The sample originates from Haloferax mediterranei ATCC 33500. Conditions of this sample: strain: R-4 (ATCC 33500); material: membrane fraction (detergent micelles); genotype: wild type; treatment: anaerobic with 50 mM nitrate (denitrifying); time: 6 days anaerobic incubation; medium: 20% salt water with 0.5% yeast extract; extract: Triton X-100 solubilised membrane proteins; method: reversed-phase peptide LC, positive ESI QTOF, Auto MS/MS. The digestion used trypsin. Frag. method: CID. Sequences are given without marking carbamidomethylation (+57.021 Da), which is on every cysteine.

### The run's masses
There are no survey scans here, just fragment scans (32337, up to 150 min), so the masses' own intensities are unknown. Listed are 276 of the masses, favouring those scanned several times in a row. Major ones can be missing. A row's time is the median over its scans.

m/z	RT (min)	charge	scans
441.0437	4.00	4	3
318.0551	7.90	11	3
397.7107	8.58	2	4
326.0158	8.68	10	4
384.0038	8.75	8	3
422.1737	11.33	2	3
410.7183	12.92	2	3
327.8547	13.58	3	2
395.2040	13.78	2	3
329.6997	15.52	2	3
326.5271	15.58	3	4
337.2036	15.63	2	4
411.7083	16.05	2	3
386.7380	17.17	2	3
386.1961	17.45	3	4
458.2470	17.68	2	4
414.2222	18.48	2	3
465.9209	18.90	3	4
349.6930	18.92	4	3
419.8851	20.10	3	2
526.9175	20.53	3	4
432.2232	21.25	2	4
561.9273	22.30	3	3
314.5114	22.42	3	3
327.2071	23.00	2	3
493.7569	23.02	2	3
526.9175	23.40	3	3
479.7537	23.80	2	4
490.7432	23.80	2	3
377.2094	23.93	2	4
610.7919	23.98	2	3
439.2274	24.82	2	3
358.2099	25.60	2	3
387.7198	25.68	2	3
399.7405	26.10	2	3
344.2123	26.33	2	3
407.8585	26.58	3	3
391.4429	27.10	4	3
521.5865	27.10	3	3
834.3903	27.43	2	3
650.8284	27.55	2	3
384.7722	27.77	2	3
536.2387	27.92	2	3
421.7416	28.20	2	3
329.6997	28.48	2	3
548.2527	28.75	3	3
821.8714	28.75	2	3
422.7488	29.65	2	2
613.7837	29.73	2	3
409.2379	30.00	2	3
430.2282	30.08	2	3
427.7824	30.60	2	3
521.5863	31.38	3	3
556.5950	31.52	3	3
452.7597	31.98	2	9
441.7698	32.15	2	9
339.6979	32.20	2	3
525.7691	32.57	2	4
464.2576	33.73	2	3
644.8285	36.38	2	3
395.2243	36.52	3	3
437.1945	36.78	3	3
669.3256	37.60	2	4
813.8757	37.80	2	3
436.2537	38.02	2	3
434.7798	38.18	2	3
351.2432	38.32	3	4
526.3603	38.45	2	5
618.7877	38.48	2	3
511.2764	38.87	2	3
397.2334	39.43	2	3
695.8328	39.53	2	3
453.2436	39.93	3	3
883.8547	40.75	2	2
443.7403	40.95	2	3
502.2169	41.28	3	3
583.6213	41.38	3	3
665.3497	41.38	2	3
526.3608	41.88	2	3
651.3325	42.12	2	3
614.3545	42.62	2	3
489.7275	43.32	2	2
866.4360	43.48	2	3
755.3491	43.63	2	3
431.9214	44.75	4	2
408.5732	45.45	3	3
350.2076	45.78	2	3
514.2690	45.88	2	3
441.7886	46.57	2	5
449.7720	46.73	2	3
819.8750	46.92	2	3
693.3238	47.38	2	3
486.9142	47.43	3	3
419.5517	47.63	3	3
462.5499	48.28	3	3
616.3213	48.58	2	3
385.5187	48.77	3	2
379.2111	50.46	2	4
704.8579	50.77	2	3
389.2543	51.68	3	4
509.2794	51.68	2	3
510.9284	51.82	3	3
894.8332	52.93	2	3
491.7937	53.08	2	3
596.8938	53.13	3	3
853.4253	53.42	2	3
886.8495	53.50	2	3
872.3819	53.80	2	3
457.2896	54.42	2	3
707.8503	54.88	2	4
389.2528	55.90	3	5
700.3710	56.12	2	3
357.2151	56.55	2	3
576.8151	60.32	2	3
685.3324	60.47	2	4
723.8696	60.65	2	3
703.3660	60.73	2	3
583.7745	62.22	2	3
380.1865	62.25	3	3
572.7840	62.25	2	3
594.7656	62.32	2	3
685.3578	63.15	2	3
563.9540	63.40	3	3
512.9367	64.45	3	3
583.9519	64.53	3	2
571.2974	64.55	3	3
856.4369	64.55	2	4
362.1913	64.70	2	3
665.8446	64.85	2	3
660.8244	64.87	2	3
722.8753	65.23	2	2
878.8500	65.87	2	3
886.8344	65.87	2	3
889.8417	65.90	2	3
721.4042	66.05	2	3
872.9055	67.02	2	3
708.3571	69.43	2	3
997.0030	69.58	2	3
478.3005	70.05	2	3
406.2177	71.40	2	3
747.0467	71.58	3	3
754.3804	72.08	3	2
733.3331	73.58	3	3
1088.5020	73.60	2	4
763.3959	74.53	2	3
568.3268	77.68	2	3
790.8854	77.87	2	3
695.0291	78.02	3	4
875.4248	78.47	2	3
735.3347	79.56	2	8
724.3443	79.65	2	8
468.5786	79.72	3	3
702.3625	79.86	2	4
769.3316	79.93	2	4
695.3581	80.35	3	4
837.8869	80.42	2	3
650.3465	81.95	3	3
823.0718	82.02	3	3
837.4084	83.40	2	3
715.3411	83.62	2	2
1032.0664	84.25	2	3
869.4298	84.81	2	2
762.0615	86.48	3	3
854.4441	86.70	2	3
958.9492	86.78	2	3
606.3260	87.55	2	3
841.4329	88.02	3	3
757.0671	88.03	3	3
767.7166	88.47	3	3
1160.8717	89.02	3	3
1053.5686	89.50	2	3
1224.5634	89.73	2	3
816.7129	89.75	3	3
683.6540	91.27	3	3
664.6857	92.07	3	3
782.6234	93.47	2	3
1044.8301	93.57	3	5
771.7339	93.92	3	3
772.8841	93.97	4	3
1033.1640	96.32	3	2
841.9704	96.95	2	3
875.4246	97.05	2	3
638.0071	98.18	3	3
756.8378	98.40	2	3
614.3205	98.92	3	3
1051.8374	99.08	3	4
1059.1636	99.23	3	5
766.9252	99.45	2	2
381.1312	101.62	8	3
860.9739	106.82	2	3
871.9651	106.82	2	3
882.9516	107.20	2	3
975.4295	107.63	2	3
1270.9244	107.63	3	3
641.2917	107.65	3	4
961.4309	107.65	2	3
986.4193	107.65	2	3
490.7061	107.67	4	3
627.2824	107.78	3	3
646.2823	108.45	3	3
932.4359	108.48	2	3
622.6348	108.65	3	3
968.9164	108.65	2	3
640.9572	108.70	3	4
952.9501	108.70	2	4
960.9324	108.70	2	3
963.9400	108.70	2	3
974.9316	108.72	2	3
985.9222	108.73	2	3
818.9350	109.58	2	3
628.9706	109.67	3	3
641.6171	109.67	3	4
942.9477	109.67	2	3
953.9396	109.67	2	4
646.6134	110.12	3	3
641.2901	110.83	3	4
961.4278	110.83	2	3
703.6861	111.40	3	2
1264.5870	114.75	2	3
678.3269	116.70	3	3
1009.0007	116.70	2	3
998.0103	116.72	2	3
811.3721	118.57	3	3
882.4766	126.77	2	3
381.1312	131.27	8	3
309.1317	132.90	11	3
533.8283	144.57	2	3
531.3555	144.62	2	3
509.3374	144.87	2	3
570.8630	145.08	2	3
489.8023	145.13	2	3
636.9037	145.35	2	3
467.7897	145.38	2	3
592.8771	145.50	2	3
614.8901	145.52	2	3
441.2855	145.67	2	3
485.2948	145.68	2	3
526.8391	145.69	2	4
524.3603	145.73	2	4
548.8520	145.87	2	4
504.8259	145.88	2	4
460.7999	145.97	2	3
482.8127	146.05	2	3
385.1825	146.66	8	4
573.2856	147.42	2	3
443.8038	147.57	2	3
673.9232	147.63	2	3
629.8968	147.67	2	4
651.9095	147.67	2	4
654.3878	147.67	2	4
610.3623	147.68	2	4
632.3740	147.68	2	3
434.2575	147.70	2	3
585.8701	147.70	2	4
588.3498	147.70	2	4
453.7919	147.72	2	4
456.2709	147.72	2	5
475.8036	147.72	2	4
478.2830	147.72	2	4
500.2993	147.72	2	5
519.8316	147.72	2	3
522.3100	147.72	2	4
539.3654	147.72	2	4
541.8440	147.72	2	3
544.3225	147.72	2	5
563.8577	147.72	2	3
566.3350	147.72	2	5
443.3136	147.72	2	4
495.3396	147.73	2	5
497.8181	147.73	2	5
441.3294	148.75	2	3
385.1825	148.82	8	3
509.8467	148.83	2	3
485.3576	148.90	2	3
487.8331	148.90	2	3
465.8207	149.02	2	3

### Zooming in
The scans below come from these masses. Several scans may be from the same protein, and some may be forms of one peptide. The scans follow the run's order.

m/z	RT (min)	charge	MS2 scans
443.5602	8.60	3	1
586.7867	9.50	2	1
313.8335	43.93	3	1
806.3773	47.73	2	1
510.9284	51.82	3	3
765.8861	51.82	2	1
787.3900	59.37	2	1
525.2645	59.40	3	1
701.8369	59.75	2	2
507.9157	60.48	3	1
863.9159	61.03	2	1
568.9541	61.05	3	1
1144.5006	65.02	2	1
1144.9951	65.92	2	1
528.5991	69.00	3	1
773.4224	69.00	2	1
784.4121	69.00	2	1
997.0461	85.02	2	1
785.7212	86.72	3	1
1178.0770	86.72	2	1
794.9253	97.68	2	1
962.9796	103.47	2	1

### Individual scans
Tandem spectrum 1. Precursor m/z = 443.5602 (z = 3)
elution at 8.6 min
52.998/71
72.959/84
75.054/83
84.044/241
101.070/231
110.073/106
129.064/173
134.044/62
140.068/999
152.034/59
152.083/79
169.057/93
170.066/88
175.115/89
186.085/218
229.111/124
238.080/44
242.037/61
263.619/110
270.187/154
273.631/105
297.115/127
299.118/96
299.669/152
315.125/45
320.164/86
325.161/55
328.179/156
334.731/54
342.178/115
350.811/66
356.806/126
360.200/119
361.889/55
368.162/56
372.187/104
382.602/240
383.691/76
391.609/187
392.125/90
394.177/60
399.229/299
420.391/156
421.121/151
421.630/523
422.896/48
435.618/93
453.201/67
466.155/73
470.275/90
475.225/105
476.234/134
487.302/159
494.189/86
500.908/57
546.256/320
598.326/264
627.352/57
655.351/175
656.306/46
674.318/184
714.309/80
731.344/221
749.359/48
Leading candidate: RIEAQGQADANR
Estimated probability: 0.99
Protein: Membrane protease subunit, stomatin/prohibitin (hflC, I3R0Y1)
Annotation: y1 (175.115), y3 (360.200), y4 (475.225), y5 (546.256), y5 2+ (273.631), y6 (674.318), y7 (731.344), b2 (270.187), b3 (399.229), b4 (470.275), b5 (598.326), b5 2+ (299.669), b6 (655.351), b6 2+ (328.179), y4-H2O 2+ (229.111), y6-H2O (656.306), y7-NH3 (714.309), b7-NH3 2+ (383.691), b9-H2O 2+ (476.234), a6 (627.352), E-H2O immonium (84.044), Q immonium (101.070)

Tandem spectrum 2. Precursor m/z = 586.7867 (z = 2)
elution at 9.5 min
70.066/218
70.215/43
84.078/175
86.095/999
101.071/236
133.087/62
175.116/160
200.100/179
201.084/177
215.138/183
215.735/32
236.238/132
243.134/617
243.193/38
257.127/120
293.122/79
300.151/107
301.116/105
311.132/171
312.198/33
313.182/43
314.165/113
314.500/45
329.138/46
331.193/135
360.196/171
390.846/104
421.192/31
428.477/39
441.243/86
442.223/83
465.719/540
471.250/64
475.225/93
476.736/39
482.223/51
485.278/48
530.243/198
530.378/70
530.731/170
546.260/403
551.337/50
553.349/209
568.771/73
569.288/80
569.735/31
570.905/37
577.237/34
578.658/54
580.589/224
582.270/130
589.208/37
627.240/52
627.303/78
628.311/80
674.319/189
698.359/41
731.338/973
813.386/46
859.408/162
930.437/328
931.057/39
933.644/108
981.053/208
Against scan 1, the neutral mass is about 156.10 Da lighter. The peaks in common include that scan's y1, y3, y4, y5, y6 and y7. Moved by the same mass: that scan's b3 to 243.134 (b2 here), b5 to 442.223 (b4 here).
Leading candidate: IEAQGQADANR
Estimated probability: 0.99
Protein: Membrane protease subunit, stomatin/prohibitin (hflC, I3R0Y1)
Annotation: y1 (175.116), y3 (360.196), y4 (475.225), y5 (546.260), y6 (674.319), y7 (731.338), y8 (859.408), y9 (930.437), y9 2+ (465.719), y10 2+ (530.243), b2 (243.134), b3 (314.165), b4 (442.223), b6 (627.303), b7 (698.359), b8 (813.386), y8-H2O 2+ (421.192), b5-NH3 (482.223), a2 (215.138), int(AQ) (200.100), L/I immonium (86.095), Q immonium (101.071)

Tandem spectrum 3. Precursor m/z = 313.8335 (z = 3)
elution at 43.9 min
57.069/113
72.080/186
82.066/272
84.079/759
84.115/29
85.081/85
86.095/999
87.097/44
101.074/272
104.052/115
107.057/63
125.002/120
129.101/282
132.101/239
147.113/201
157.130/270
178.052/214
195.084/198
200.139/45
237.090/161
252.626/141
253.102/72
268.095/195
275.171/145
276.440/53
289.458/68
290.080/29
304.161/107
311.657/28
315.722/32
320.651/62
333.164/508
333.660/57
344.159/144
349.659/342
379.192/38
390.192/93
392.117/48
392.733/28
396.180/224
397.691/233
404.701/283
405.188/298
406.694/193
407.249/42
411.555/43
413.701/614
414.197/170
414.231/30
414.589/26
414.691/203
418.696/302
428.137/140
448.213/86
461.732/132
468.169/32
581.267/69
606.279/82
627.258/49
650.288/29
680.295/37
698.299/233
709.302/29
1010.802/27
Leading candidate: LSVVIDGAK + a calcium ion in place of two protons (+37.947 Da) (site open)
Estimated probability: 0.90
Protein: Type IV pilin (HFX_2456, I3R7D1)
Annotation: y1 (147.113), y3 (275.171), y4 (428.137), y6 2+ (320.651), y8 2+ (413.701), y1-H2O (129.101), y2-H2O (200.139), y8-H2O 2+ (404.701), y8-NH3 2+ (405.188), V immonium (72.080), K-NH3 immonium (84.079), L/I immonium (86.095), K-NH3 immonium iso1 (85.081), L/I immonium iso1 (87.097)

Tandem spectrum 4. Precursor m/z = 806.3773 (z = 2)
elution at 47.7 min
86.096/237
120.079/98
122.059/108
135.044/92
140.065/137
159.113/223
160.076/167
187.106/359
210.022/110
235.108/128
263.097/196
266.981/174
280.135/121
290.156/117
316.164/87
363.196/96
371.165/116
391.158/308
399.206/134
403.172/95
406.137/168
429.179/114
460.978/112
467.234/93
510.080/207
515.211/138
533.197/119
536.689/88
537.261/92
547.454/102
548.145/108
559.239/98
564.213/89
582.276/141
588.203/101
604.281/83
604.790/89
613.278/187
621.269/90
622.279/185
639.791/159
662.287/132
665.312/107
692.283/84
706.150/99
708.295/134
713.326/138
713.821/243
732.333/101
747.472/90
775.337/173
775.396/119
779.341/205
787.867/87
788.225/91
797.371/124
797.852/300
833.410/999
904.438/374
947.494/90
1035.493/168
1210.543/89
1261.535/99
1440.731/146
Leading candidate: SVFDQMAPAQSSTSR
Estimated probability: 0.99
Protein: Uncharacterized protein (HFX_1816, I3R5K9)
Annotation: y3 (363.196), y5 (537.261), y6 (665.312), y8 (833.410), y9 (904.438), y10 (1035.493), y11 2+ (582.276), y12 2+ (639.791), y13 2+ (713.326), b2 (187.106), b6 (708.295), b7 (779.341), y12-NH3 (1261.535), b3-H2O (316.164), a2 (159.113), p-H2O 2+ (797.371), p-NH3 2+ (797.852), int(FDQ) (391.158), F immonium (120.079)

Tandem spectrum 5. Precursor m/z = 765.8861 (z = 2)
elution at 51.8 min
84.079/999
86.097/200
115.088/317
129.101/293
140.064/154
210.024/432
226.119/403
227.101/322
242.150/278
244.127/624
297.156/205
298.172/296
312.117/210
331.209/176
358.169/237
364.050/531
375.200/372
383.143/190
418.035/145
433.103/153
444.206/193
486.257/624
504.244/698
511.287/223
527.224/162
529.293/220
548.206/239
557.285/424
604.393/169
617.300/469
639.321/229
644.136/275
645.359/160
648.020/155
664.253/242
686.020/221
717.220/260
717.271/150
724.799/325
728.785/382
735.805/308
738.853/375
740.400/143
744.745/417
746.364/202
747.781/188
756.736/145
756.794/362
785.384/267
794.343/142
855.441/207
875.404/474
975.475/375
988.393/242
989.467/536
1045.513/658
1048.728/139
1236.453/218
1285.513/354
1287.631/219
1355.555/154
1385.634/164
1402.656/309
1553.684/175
Leading candidate: KDELAVEELEAER
Estimated probability: 0.99
Protein: Membrane protease subunit, stomatin/prohibitin (hflC, I3R0Y1)
Annotation: y3 (375.200), y4 (504.244), y6 (746.364), y7 (875.404), y9 (1045.513), y11 (1287.631), y12 (1402.656), b2 (244.127), b4 (486.257), b5 (557.285), b7 (785.384), y3-NH3 (358.169), y12-NH3 (1385.634), b2-H2O (226.119), b2-NH3 (227.101), b6-NH3 (639.321), a5 (529.293), K-NH3 immonium (84.079), L/I immonium (86.097)

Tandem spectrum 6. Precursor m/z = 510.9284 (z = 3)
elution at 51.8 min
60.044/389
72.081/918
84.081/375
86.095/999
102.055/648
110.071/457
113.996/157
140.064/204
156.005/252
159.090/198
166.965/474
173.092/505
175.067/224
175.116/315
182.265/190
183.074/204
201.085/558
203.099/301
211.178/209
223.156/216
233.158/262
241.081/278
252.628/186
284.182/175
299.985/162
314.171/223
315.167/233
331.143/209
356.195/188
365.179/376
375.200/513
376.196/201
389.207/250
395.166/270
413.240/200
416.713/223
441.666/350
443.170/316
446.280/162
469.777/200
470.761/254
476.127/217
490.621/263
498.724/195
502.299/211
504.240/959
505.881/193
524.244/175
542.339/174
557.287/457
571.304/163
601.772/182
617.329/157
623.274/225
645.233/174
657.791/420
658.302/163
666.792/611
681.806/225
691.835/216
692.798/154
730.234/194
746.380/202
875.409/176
Same neutral mass as scan 5, at another charge and at about the same time. Shared peaks include that scan's b5, y3, y4, y6 and y7.
Leading candidate: KDELAVEELEAER
Estimated probability: 0.99
Protein: Membrane protease subunit, stomatin/prohibitin (hflC, I3R0Y1)
Annotation: y1 (175.116), y3 (375.200), y4 (504.240), y4 2+ (252.628), y5 (617.329), y6 (746.380), y7 (875.409), b5 (557.287), y6-NH3 2+ (365.179), int(ELA) (314.171), int(ELAV) (413.240), V immonium (72.081), K-NH3 immonium (84.081), L/I immonium (86.095), E immonium (102.055)

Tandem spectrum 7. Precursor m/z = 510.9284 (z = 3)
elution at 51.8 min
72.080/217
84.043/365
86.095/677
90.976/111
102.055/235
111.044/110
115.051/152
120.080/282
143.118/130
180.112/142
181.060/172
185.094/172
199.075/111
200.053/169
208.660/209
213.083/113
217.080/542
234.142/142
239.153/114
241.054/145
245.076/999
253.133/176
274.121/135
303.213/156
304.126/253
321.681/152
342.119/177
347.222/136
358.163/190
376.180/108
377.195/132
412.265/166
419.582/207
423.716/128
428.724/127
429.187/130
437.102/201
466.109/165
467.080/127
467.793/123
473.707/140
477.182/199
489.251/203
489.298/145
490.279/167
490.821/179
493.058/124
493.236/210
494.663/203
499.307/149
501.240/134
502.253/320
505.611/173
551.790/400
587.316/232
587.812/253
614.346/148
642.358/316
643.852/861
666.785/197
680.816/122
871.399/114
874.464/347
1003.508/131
Leading candidate: DELAVEELEAERK
Estimated probability: 0.99
Protein: Membrane protease subunit, stomatin/prohibitin (hflC, I3R0Y1)
Annotation: y2 (303.213), y7 (874.464), y8 (1003.508), y8 2+ (502.253), y9 2+ (551.790), y10 2+ (587.316), y11 2+ (643.852), b2 (245.076), b3 (358.163), y7-H2O 2+ (428.724), a2 (217.080), V immonium (72.080), E-H2O immonium (84.043), L/I immonium (86.095), E immonium (102.055)

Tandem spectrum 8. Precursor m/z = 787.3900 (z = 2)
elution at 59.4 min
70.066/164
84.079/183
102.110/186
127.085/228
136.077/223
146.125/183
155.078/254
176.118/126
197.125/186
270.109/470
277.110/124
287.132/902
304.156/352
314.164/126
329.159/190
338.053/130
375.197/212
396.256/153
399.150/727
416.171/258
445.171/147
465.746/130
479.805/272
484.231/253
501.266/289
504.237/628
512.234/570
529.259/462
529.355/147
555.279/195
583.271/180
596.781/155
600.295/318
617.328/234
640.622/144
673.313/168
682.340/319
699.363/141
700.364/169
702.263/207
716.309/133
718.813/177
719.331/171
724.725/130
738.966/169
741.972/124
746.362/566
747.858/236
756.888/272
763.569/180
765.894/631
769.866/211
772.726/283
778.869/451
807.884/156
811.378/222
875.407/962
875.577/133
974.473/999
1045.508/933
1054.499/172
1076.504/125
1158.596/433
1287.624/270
Compared with scan 6, this peptide measures about 43.00 Da heavier. Shared peaks include scan 6's y3, y4, y5, y6 and y7. Moved by the same mass: that scan's b5 to 600.295.
Leading candidate: K[+43.0058]DELAVEELEAER
Estimated probability: 0.60
Other contenders: [+43.0058]-KDELAVEELEAER (0.30)
Localization is not certain.
Protein: Membrane protease subunit, stomatin/prohibitin (hflC, I3R0Y1)
Annotation (best match): y2 (304.156), y3 (375.197), y4 (504.237), y5 (617.328), y6 (746.362), y7 (875.407), y8 (974.473), y9 (1045.508), y10 (1158.596), y11 (1287.624), b2 (287.132), b3 (416.171), b4 (529.259), b5 (600.295), b6 (699.363), b2-NH3 (270.109), b3-NH3 (399.150), b4-NH3 (512.234), b5-NH3 (583.271), b6-NH3 (682.340), b7-NH3 (811.378), a4 (501.266), p-NH3 2+ (778.869)

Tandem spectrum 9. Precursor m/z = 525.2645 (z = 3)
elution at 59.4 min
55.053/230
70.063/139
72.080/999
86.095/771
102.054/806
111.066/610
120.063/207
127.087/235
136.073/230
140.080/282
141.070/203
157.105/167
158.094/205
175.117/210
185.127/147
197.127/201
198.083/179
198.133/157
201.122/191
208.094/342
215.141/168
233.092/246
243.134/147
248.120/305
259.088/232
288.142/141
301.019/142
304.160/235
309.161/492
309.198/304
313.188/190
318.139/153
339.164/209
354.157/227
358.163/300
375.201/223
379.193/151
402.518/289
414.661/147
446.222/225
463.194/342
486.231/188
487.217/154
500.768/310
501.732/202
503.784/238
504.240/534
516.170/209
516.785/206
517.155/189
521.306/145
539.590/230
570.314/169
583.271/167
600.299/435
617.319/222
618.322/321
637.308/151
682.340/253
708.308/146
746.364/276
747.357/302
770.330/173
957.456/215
Relative to scan 6, the neutral mass is about 43.01 Da heavier. Recurring here: that scan's y1, y3, y4, y5 and y6. Moved by the same mass: that scan's b5 to 600.299.
Leading candidate: [+43.0058]-KDELAVEELEAER
Estimated probability: 0.50
Other contenders: K[+43.0058]DELAVEELEAER (0.35); none of these (0.15)
Localization is not certain.
Protein: Membrane protease subunit, stomatin/prohibitin (hflC, I3R0Y1)
Annotation (best match): y1 (175.117), y2 (304.160), y3 (375.201), y4 (504.240), y5 (617.319), y5 2+ (309.161), y6 (746.364), b5 (600.299), b8 (957.456), y1-NH3 (158.094), y4-H2O (486.231), y4-NH3 (487.217), b5-NH3 (583.271), b6-NH3 (682.340), V immonium (72.080), L/I immonium (86.095), E immonium (102.054)

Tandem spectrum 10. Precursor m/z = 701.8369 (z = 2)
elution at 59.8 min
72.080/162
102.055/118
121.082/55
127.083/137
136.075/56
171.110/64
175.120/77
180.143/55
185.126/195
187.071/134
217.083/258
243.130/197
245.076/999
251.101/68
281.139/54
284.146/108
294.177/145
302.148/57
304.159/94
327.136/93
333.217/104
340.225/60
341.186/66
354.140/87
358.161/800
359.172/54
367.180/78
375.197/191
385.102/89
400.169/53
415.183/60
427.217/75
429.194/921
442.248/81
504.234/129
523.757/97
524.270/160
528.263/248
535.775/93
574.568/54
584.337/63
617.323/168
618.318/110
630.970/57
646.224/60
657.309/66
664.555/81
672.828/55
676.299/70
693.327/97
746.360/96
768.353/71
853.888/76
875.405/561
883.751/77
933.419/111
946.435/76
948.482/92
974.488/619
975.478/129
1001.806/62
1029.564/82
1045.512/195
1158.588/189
Relative to scan 5, this peptide measures about 128.10 Da lighter. Shared peaks include that scan's y3, y4, y6, y7 and y9. Shifted by that mass: that scan's b4 to 358.161 (b3 here), b5 to 429.194 (b4 here).
Leading candidate: DELAVEELEAER
Estimated probability: 0.99
Protein: Membrane protease subunit, stomatin/prohibitin (hflC, I3R0Y1)
Annotation: y1 (175.120), y2 (304.159), y3 (375.197), y4 (504.234), y5 (617.323), y6 (746.360), y7 (875.405), y8 (974.488), y9 (1045.512), y10 (1158.588), b2 (245.076), b3 (358.161), b4 (429.194), b5 (528.263), b6 (657.309), b7-H2O (768.353), a2 (217.083), p-NH3 2+ (693.327), int(LA) (185.126), V immonium (72.080), E immonium (102.055)

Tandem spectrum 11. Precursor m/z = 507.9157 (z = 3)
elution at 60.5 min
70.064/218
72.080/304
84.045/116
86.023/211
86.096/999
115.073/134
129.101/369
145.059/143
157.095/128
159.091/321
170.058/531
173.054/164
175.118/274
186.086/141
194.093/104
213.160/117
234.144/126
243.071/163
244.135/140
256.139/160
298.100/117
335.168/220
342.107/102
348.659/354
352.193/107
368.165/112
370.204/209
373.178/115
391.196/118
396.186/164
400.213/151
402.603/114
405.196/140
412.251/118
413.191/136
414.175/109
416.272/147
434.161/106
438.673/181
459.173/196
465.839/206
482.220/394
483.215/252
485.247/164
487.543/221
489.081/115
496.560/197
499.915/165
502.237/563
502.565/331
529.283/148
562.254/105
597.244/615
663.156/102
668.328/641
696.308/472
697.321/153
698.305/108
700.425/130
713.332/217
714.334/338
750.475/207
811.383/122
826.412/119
Leading candidate: WSRPGEIVDCFR
Estimated probability: 0.99
Protein: Uncharacterized protein (HFX_1816, I3R5K9)
Annotation: y1 (175.118), y3 (482.220), y4 (597.244), y5 (696.308), y5 2+ (348.659), y6 2+ (405.196), y11 2+ (668.328), b6 (713.332), b7 (826.412), b3-NH3 (413.191), p-NH3 3+ (502.237), int(IV) (213.160), P immonium (70.064), V immonium (72.080), E-H2O immonium (84.045), L/I immonium (86.096), W immonium (159.091)

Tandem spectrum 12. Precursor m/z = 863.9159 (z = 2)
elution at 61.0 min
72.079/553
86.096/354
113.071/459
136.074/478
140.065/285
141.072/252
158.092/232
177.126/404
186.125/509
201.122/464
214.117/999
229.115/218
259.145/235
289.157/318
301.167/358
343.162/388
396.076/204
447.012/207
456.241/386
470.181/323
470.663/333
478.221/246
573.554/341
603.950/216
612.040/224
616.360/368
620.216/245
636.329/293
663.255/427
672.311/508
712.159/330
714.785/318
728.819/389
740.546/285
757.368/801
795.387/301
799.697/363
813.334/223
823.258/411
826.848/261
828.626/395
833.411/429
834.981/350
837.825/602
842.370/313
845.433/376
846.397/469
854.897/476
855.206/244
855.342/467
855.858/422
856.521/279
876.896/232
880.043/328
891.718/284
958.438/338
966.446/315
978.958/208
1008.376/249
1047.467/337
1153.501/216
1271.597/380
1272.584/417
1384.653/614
Leading candidate: unassigned

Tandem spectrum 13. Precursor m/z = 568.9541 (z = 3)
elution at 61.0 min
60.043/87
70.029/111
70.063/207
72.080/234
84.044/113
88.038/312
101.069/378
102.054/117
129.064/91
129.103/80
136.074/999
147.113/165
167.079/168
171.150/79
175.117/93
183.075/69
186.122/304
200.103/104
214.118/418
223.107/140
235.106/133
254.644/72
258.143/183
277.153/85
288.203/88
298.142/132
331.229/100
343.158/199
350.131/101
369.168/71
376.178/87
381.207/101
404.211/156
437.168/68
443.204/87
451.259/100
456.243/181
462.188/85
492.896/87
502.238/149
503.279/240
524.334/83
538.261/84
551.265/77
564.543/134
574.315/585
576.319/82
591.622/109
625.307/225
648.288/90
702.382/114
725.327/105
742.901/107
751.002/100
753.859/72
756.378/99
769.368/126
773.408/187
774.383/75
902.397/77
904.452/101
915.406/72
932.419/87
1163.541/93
Leading candidate: NVELPSEYAQAVEQK
Estimated probability: 0.99
Protein: Membrane protease subunit, stomatin/prohibitin (hflC, I3R0Y1)
Annotation: y1 (147.113), y3 (404.211), y4 (503.279), y5 (574.315), y6 (702.382), y7 (773.408), y11 2+ (625.307), b2 (214.118), b3 (343.158), b4 (456.243), b7 (769.368), b8 (932.419), y1-H2O (129.103), y2-NH3 (258.143), y7-NH3 (756.378), b8-NH3 (915.406), a2 (186.122), int(AQ) (200.103), int(YA) (235.106), S immonium (60.043), P immonium (70.063), V immonium (72.080), E-H2O immonium (84.044), Q immonium (101.069), E immonium (102.054), Y immonium (136.074)

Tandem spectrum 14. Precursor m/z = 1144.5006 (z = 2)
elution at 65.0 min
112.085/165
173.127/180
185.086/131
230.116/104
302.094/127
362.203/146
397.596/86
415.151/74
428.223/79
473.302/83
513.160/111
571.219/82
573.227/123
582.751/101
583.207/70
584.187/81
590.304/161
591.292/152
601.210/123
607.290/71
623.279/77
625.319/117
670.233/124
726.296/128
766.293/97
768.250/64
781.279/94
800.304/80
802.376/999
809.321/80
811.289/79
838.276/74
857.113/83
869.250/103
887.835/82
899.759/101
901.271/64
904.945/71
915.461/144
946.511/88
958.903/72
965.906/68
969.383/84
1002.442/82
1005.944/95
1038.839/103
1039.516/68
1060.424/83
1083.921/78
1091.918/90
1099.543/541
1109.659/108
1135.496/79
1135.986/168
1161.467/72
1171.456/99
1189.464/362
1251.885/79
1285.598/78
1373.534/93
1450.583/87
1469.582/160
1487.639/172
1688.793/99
Leading candidate: DGEGNGASLDSGEPSIPDPMSAGK
Estimated probability: 0.90
Protein: Type IV pilin (HFX_2456, I3R7D1)
Annotation: y4 (362.203), y6 (590.304), y8 (802.376), y9 (915.461), y11 (1099.543), y13 (1285.598), y15 (1487.639), b3 (302.094), b7 (601.210), b12 (1060.424), b13 (1189.464), b15 (1373.534), b6-NH3 (513.160), b7-H2O (583.207), b7-NH3 (584.187), b8-H2O (670.233), b13-H2O (1171.456), b16-NH3 (1469.582), a7 (573.227), a13 (1161.467), p-H2O 2+ (1135.496), p-NH3 2+ (1135.986)

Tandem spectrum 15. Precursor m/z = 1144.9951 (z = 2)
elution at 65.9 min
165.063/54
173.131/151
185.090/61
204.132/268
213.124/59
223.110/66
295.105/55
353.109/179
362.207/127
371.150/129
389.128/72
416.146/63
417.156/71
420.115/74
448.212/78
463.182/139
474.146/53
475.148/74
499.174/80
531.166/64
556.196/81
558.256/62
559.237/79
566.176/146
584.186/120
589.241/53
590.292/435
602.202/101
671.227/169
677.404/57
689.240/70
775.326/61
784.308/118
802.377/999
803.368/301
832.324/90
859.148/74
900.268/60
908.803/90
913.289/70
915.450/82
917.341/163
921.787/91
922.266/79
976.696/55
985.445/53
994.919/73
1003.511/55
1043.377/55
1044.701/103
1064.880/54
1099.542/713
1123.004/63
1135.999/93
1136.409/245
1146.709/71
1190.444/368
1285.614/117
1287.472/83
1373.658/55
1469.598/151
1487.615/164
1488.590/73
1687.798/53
Against scan 14, this peptide measures about 0.99 Da heavier. Shared peaks include scan 14's y4, y6, y8, y9, y11 and y13. Shifted by that mass: scan 14's b7 to 602.202, b13 to 1190.444.
Leading candidate: DGEGN[+0.9840]GASLDSGEPSIPDPMSAGK
Estimated probability: 0.95
Protein: Type IV pilin (HFX_2456, I3R7D1)
Annotation: y2 (204.132), y4 (362.207), y6 (590.292), y8 (802.377), y9 (915.450), y11 (1099.542), y13 (1285.614), y17 (1687.798), b5 (474.146), b6 (531.166), b7 (602.202), b8 (689.240), b10 (917.341), b13 (1190.444), b14 (1287.472), b16 (1487.615), y21-H2O 2+ (985.445), b7-H2O (584.186), b8-H2O (671.227), b9-H2O (784.308), b12-H2O (1043.377), b16-H2O (1469.598), p-H2O 2+ (1135.999), int(PS) (185.090), int(DSGE) (389.128)

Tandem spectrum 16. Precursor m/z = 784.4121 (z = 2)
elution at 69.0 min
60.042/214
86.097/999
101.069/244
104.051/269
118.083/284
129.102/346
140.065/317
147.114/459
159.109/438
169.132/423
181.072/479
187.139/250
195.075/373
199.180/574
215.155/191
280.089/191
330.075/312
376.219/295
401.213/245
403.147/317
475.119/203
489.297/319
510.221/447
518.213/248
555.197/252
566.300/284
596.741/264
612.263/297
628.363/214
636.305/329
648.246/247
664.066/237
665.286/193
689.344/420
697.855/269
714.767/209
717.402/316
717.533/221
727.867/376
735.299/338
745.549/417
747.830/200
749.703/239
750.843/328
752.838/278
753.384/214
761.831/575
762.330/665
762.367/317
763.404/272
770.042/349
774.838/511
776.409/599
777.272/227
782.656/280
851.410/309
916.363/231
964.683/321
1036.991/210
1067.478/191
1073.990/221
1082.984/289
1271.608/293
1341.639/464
Leading candidate: ILAESLSDEVLTQK with a sodium ion in place of a proton (+21.982 Da); the site is not settled
Estimated probability: 0.35
Other contenders: none of these (0.65)
Protein: Membrane protease subunit, stomatin/prohibitin (hflC, I3R0Y1), if the peptide is right
Annotation: y1 (147.114), y3 (376.219), y4 (489.297), y6 (717.402), y12 (1341.639), y13 2+ (727.867), b8 (851.410), y1-H2O (129.102), a2 (199.180), L/I immonium (86.097), Q immonium (101.069)

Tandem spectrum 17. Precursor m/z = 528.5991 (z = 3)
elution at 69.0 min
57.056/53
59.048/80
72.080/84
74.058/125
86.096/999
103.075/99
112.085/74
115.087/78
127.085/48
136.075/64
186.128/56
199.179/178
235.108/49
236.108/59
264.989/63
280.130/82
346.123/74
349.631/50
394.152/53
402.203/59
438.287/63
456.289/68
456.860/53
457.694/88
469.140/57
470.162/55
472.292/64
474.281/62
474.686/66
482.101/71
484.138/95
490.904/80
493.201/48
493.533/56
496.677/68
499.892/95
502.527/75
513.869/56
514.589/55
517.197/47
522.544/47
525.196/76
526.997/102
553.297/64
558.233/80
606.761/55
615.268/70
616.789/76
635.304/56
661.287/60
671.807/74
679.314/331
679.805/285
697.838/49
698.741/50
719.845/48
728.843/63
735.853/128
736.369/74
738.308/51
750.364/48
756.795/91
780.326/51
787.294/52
Leading candidate: not identified

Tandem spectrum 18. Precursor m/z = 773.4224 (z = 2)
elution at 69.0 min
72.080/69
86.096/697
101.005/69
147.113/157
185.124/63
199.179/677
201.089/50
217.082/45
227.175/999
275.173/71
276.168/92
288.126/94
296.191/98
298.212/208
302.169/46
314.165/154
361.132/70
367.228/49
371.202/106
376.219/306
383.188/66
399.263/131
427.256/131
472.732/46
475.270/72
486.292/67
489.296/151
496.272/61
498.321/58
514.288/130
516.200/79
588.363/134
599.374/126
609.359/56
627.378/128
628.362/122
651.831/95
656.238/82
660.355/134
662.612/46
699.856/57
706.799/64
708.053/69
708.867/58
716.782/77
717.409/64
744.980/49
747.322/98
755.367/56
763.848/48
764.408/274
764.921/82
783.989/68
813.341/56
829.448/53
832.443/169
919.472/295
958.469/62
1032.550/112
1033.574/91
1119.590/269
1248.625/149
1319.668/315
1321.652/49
Leading candidate: ILAESLSDEVLTQK
Estimated probability: 0.99
Protein: Membrane protease subunit, stomatin/prohibitin (hflC, I3R0Y1)
Annotation: y1 (147.113), y2 (275.173), y3 (376.219), y4 (489.296), y5 (588.363), y6 (717.409), y7 (832.443), y8 (919.472), y9 (1032.550), y10 (1119.590), y11 (1248.625), y12 (1319.668), b2 (227.175), b3 (298.212), b4 (427.256), b5 (514.288), b6 (627.378), b9 (958.469), y12-NH3 2+ (651.831), b5-H2O (496.272), b6-H2O (609.359), a2 (199.179), a4 (399.263), a5 (486.292), a6 (599.374), p-H2O 2+ (764.408), p-NH3 2+ (764.921), int(ES) (217.082), V immonium (72.080), L/I immonium (86.096)

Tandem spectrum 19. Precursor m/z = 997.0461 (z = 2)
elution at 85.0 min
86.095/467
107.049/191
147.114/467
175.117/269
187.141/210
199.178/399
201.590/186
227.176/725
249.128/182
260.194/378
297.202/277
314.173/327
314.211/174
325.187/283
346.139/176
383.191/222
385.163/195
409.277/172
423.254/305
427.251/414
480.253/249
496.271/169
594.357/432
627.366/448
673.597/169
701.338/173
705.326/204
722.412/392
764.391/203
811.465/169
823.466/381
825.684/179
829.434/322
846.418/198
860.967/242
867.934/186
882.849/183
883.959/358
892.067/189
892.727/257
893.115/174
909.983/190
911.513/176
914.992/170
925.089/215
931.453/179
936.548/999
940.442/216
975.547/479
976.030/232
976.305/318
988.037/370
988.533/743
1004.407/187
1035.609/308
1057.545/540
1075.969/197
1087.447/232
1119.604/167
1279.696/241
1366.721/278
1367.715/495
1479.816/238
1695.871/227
Compared with scan 18, this peptide measures about 447.25 Da heavier. The peaks in common include that scan's b2, b4, b6 and y1. Moved by the same mass: scan 18's y2 to 722.412 (y5 here), y3 to 823.466 (y6 here), y4 to 936.548 (y7 here), y5 to 1035.609 (y8 here), y7 to 1279.696 (y10 here).
Leading candidate: ILAESLSDEVLTQK[+43.0058]YIK
Estimated probability: 0.90
Protein: Membrane protease subunit, stomatin/prohibitin (hflC, I3R0Y1)
Annotation: y1 (147.114), y2 (260.194), y3 (423.254), y4 (594.357), y5 (722.412), y6 (823.466), y7 (936.548), y8 (1035.609), y10 (1279.696), y11 (1366.721), y12 (1479.816), y14 (1695.871), y15 2+ (883.959), b2 (227.176), b4 (427.251), b6 (627.366), b8 (829.434), b10 (1057.545), b5-H2O (496.271), b16-H2O 2+ (914.992), a2 (199.178), p-H2O 2+ (988.037), p-NH3 2+ (988.533), L/I immonium (86.095)

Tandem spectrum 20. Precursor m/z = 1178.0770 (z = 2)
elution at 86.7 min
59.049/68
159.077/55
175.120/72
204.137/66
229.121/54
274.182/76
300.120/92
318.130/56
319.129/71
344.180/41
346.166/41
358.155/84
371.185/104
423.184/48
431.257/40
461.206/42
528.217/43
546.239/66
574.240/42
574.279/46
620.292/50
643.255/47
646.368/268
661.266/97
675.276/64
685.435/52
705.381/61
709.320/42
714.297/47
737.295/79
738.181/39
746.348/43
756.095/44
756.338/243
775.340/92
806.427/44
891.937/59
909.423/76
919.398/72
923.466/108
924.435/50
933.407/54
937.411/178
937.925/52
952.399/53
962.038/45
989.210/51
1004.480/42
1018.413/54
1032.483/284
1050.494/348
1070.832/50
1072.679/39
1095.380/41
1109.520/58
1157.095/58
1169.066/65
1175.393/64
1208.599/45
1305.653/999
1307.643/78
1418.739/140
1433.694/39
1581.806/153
Leading candidate: LDETDTVYIPVGEGGYPQFVR
Estimated probability: 0.99
Protein: Membrane protease subunit, stomatin/prohibitin (hflC, I3R0Y1)
Annotation: y1 (175.120), y2 (274.182), y5 (646.368), y8 (923.466), y10 (1109.520), y11 (1208.599), y12 (1305.653), y13 (1418.739), y14 (1581.806), b2 (229.121), b3 (358.155), b5 (574.240), b6 (675.276), b8 (937.411), b9 (1050.494), b7-H2O (756.338), b8-H2O (919.398), b9-H2O (1032.483), a5 (546.239), p-H2O 2+ (1169.066), int(TDT-H2O) (300.120), int(TDT) (318.130)

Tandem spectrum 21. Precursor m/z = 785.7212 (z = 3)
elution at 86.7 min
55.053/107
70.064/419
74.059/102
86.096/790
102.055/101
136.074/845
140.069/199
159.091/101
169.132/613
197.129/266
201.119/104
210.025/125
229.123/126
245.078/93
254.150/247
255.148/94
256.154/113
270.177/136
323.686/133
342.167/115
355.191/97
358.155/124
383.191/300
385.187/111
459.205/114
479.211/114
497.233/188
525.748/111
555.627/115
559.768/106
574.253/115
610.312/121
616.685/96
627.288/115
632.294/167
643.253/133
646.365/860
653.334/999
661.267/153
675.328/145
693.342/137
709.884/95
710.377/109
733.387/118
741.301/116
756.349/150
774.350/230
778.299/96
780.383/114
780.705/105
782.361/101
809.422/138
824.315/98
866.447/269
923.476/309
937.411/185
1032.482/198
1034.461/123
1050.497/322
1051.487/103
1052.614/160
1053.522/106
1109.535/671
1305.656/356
Same neutral mass as scan 20, in a different charge state and at about the same time. Shared peaks include that scan's b2, b3, b8, b9, y5, y8, y10 and y12.
Leading candidate: LDETDTVYIPVGEGGYPQFVR
Estimated probability: 0.99
Protein: Membrane protease subunit, stomatin/prohibitin (hflC, I3R0Y1)
Annotation: y5 (646.365), y5 2+ (323.686), y6 (809.422), y7 (866.447), y8 (923.476), y10 (1109.535), y12 (1305.656), y12 2+ (653.334), y13 2+ (709.884), b2 (229.123), b3 (358.155), b4 (459.205), b7 (774.350), b8 (937.411), b9 (1050.497), b7-H2O (756.349), b9-H2O (1032.482), int(PV-CO) (169.132), int(PV) (197.129), int(DE) (245.078), int(PVG) (254.150), int(PVGE) (383.191), int(DTVY) (479.211), int(PVGEGG) (497.233), P immonium (70.064), T immonium (74.059), L/I immonium (86.096), E immonium (102.055), Y immonium (136.074)

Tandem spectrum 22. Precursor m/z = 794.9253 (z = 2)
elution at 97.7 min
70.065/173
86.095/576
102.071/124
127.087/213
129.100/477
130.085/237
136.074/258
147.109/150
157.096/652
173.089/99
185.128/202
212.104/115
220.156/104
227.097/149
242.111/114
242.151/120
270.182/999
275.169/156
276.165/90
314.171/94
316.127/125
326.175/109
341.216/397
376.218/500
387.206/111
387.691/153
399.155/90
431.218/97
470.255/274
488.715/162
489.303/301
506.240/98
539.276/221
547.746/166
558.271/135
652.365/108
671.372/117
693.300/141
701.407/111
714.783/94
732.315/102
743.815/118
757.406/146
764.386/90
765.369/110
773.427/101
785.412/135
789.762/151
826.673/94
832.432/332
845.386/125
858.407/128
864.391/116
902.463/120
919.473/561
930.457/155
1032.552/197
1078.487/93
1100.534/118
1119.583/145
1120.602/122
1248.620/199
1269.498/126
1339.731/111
Compared with scan 18, this peptide measures about 43.01 Da heavier. Recurring here: scan 18's y2, y3, y4, y7, y8, y9, y10 and y11. Shifted by that mass: scan 18's b2 to 270.182, b3 to 341.216, b4 to 470.255.
Leading candidate: [+43.0058]-ILAESLSDEVLTQK
Estimated probability: 0.90
Protein: Membrane protease subunit, stomatin/prohibitin (hflC, I3R0Y1)
Annotation: y2 (275.169), y3 (376.218), y4 (489.303), y7 (832.432), y8 (919.473), y9 (1032.552), y10 (1119.583), y11 (1248.620), b1 (157.096), b2 (270.182), b3 (341.216), b4 (470.255), b7 (757.406), b10 (1100.534), y1-NH3 (130.085), y8-NH3 (902.463), b5-H2O (539.276), b6-H2O (652.365), a1 (129.100), int(LA) (185.128), int(LAE) (314.171), L/I immonium (86.095)

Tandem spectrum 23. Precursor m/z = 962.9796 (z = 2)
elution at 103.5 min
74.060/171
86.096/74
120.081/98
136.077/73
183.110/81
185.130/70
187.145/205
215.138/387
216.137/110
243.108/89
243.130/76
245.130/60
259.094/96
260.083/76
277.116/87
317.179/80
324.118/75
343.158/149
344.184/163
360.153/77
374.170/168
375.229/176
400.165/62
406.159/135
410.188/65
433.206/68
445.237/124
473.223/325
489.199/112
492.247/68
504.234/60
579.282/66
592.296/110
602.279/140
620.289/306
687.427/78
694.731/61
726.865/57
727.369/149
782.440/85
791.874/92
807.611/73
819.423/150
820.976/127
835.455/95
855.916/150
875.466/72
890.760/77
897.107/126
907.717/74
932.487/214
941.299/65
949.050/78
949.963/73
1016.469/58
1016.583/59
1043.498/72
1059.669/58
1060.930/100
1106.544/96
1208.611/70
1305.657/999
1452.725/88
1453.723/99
Leading candidate: TLEEFPEFLTIDDSLR
Estimated probability: 0.99
Protein: Uncharacterized protein (HFX_1816, I3R5K9)
Annotation: y3 (375.229), y7 (819.423), y8 (932.487), y10 (1208.611), y11 (1305.657), y12 (1452.725), y12 2+ (726.865), y14 2+ (855.916), b2 (215.138), b3 (344.184), b4 (473.223), b5 (620.289), b9 (1106.544), b5-H2O (602.279), a1 (74.060), a2 (187.145), a5 (592.296), int(EF) (277.116), int(EFP) (374.170), int(EEF) (406.159), L/I immonium (86.096), F immonium (120.081), y12 iso1 (1453.723)

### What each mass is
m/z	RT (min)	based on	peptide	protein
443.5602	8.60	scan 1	RIEAQGQADANR	hflC
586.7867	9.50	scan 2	IEAQGQADANR	hflC
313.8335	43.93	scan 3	LSVVIDGAK and a calcium ion in place of two protons (+37.947 Da), position not fixed by the fragments	Type IV pilin (I3R7D1)
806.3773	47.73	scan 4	SVFDQMAPAQSSTSR	Uncharacterized protein (I3R5K9)
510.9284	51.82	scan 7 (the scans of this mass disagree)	DELAVEELEAERK	hflC
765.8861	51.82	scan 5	KDELAVEELEAER	hflC
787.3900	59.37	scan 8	K[+43.0058]DELAVEELEAER (site uncertain)	hflC
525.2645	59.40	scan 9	[+43.0058]-KDELAVEELEAER (site uncertain)	hflC
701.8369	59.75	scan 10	DELAVEELEAER	hflC
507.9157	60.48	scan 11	WSRPGEIVDCFR	Uncharacterized protein (I3R5K9)
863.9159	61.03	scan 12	no label	-
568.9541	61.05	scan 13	NVELPSEYAQAVEQK	hflC
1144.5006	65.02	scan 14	DGEGNGASLDSGEPSIPDPMSAGK	Type IV pilin (I3R7D1)
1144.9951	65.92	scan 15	DGEGN[+0.9840]GASLDSGEPSIPDPMSAGK	Type IV pilin (I3R7D1)
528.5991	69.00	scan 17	no label	-
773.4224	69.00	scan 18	ILAESLSDEVLTQK	hflC
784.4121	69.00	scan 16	ILAESLSDEVLTQK + a sodium ion in place of a proton (+21.982 Da) (site open) (only a guess)	hflC, if the peptide is right
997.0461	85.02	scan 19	ILAESLSDEVLTQK[+43.0058]YIK	hflC
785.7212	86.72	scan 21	LDETDTVYIPVGEGGYPQFVR	hflC
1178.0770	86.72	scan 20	LDETDTVYIPVGEGGYPQFVR	hflC
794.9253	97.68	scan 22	[+43.0058]-ILAESLSDEVLTQK	hflC
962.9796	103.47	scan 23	TLEEFPEFLTIDDSLR	Uncharacterized protein (I3R5K9)

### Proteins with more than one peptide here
- Scans 1, 2, 5, 6, 7, 8, 9, 10, 13, 18, 19, 20, 21 and 22: 9 peptides of Membrane protease subunit, stomatin/prohibitin (hflC, I3R0Y1). These scans cover residues 201-215, 226-268 and 270-290 of its 332 residues. Scan 16 may belong here too.
- Scans 3, 14 and 15: 2 peptides of Type IV pilin (HFX_2456, I3R7D1). These scans cover residues 87-119 of its 174 residues.
- Scans 4, 11 and 23: 3 peptides of Uncharacterized protein (HFX_1816, I3R5K9). These scans cover residues 36-47 and 130-160 of its 160 residues.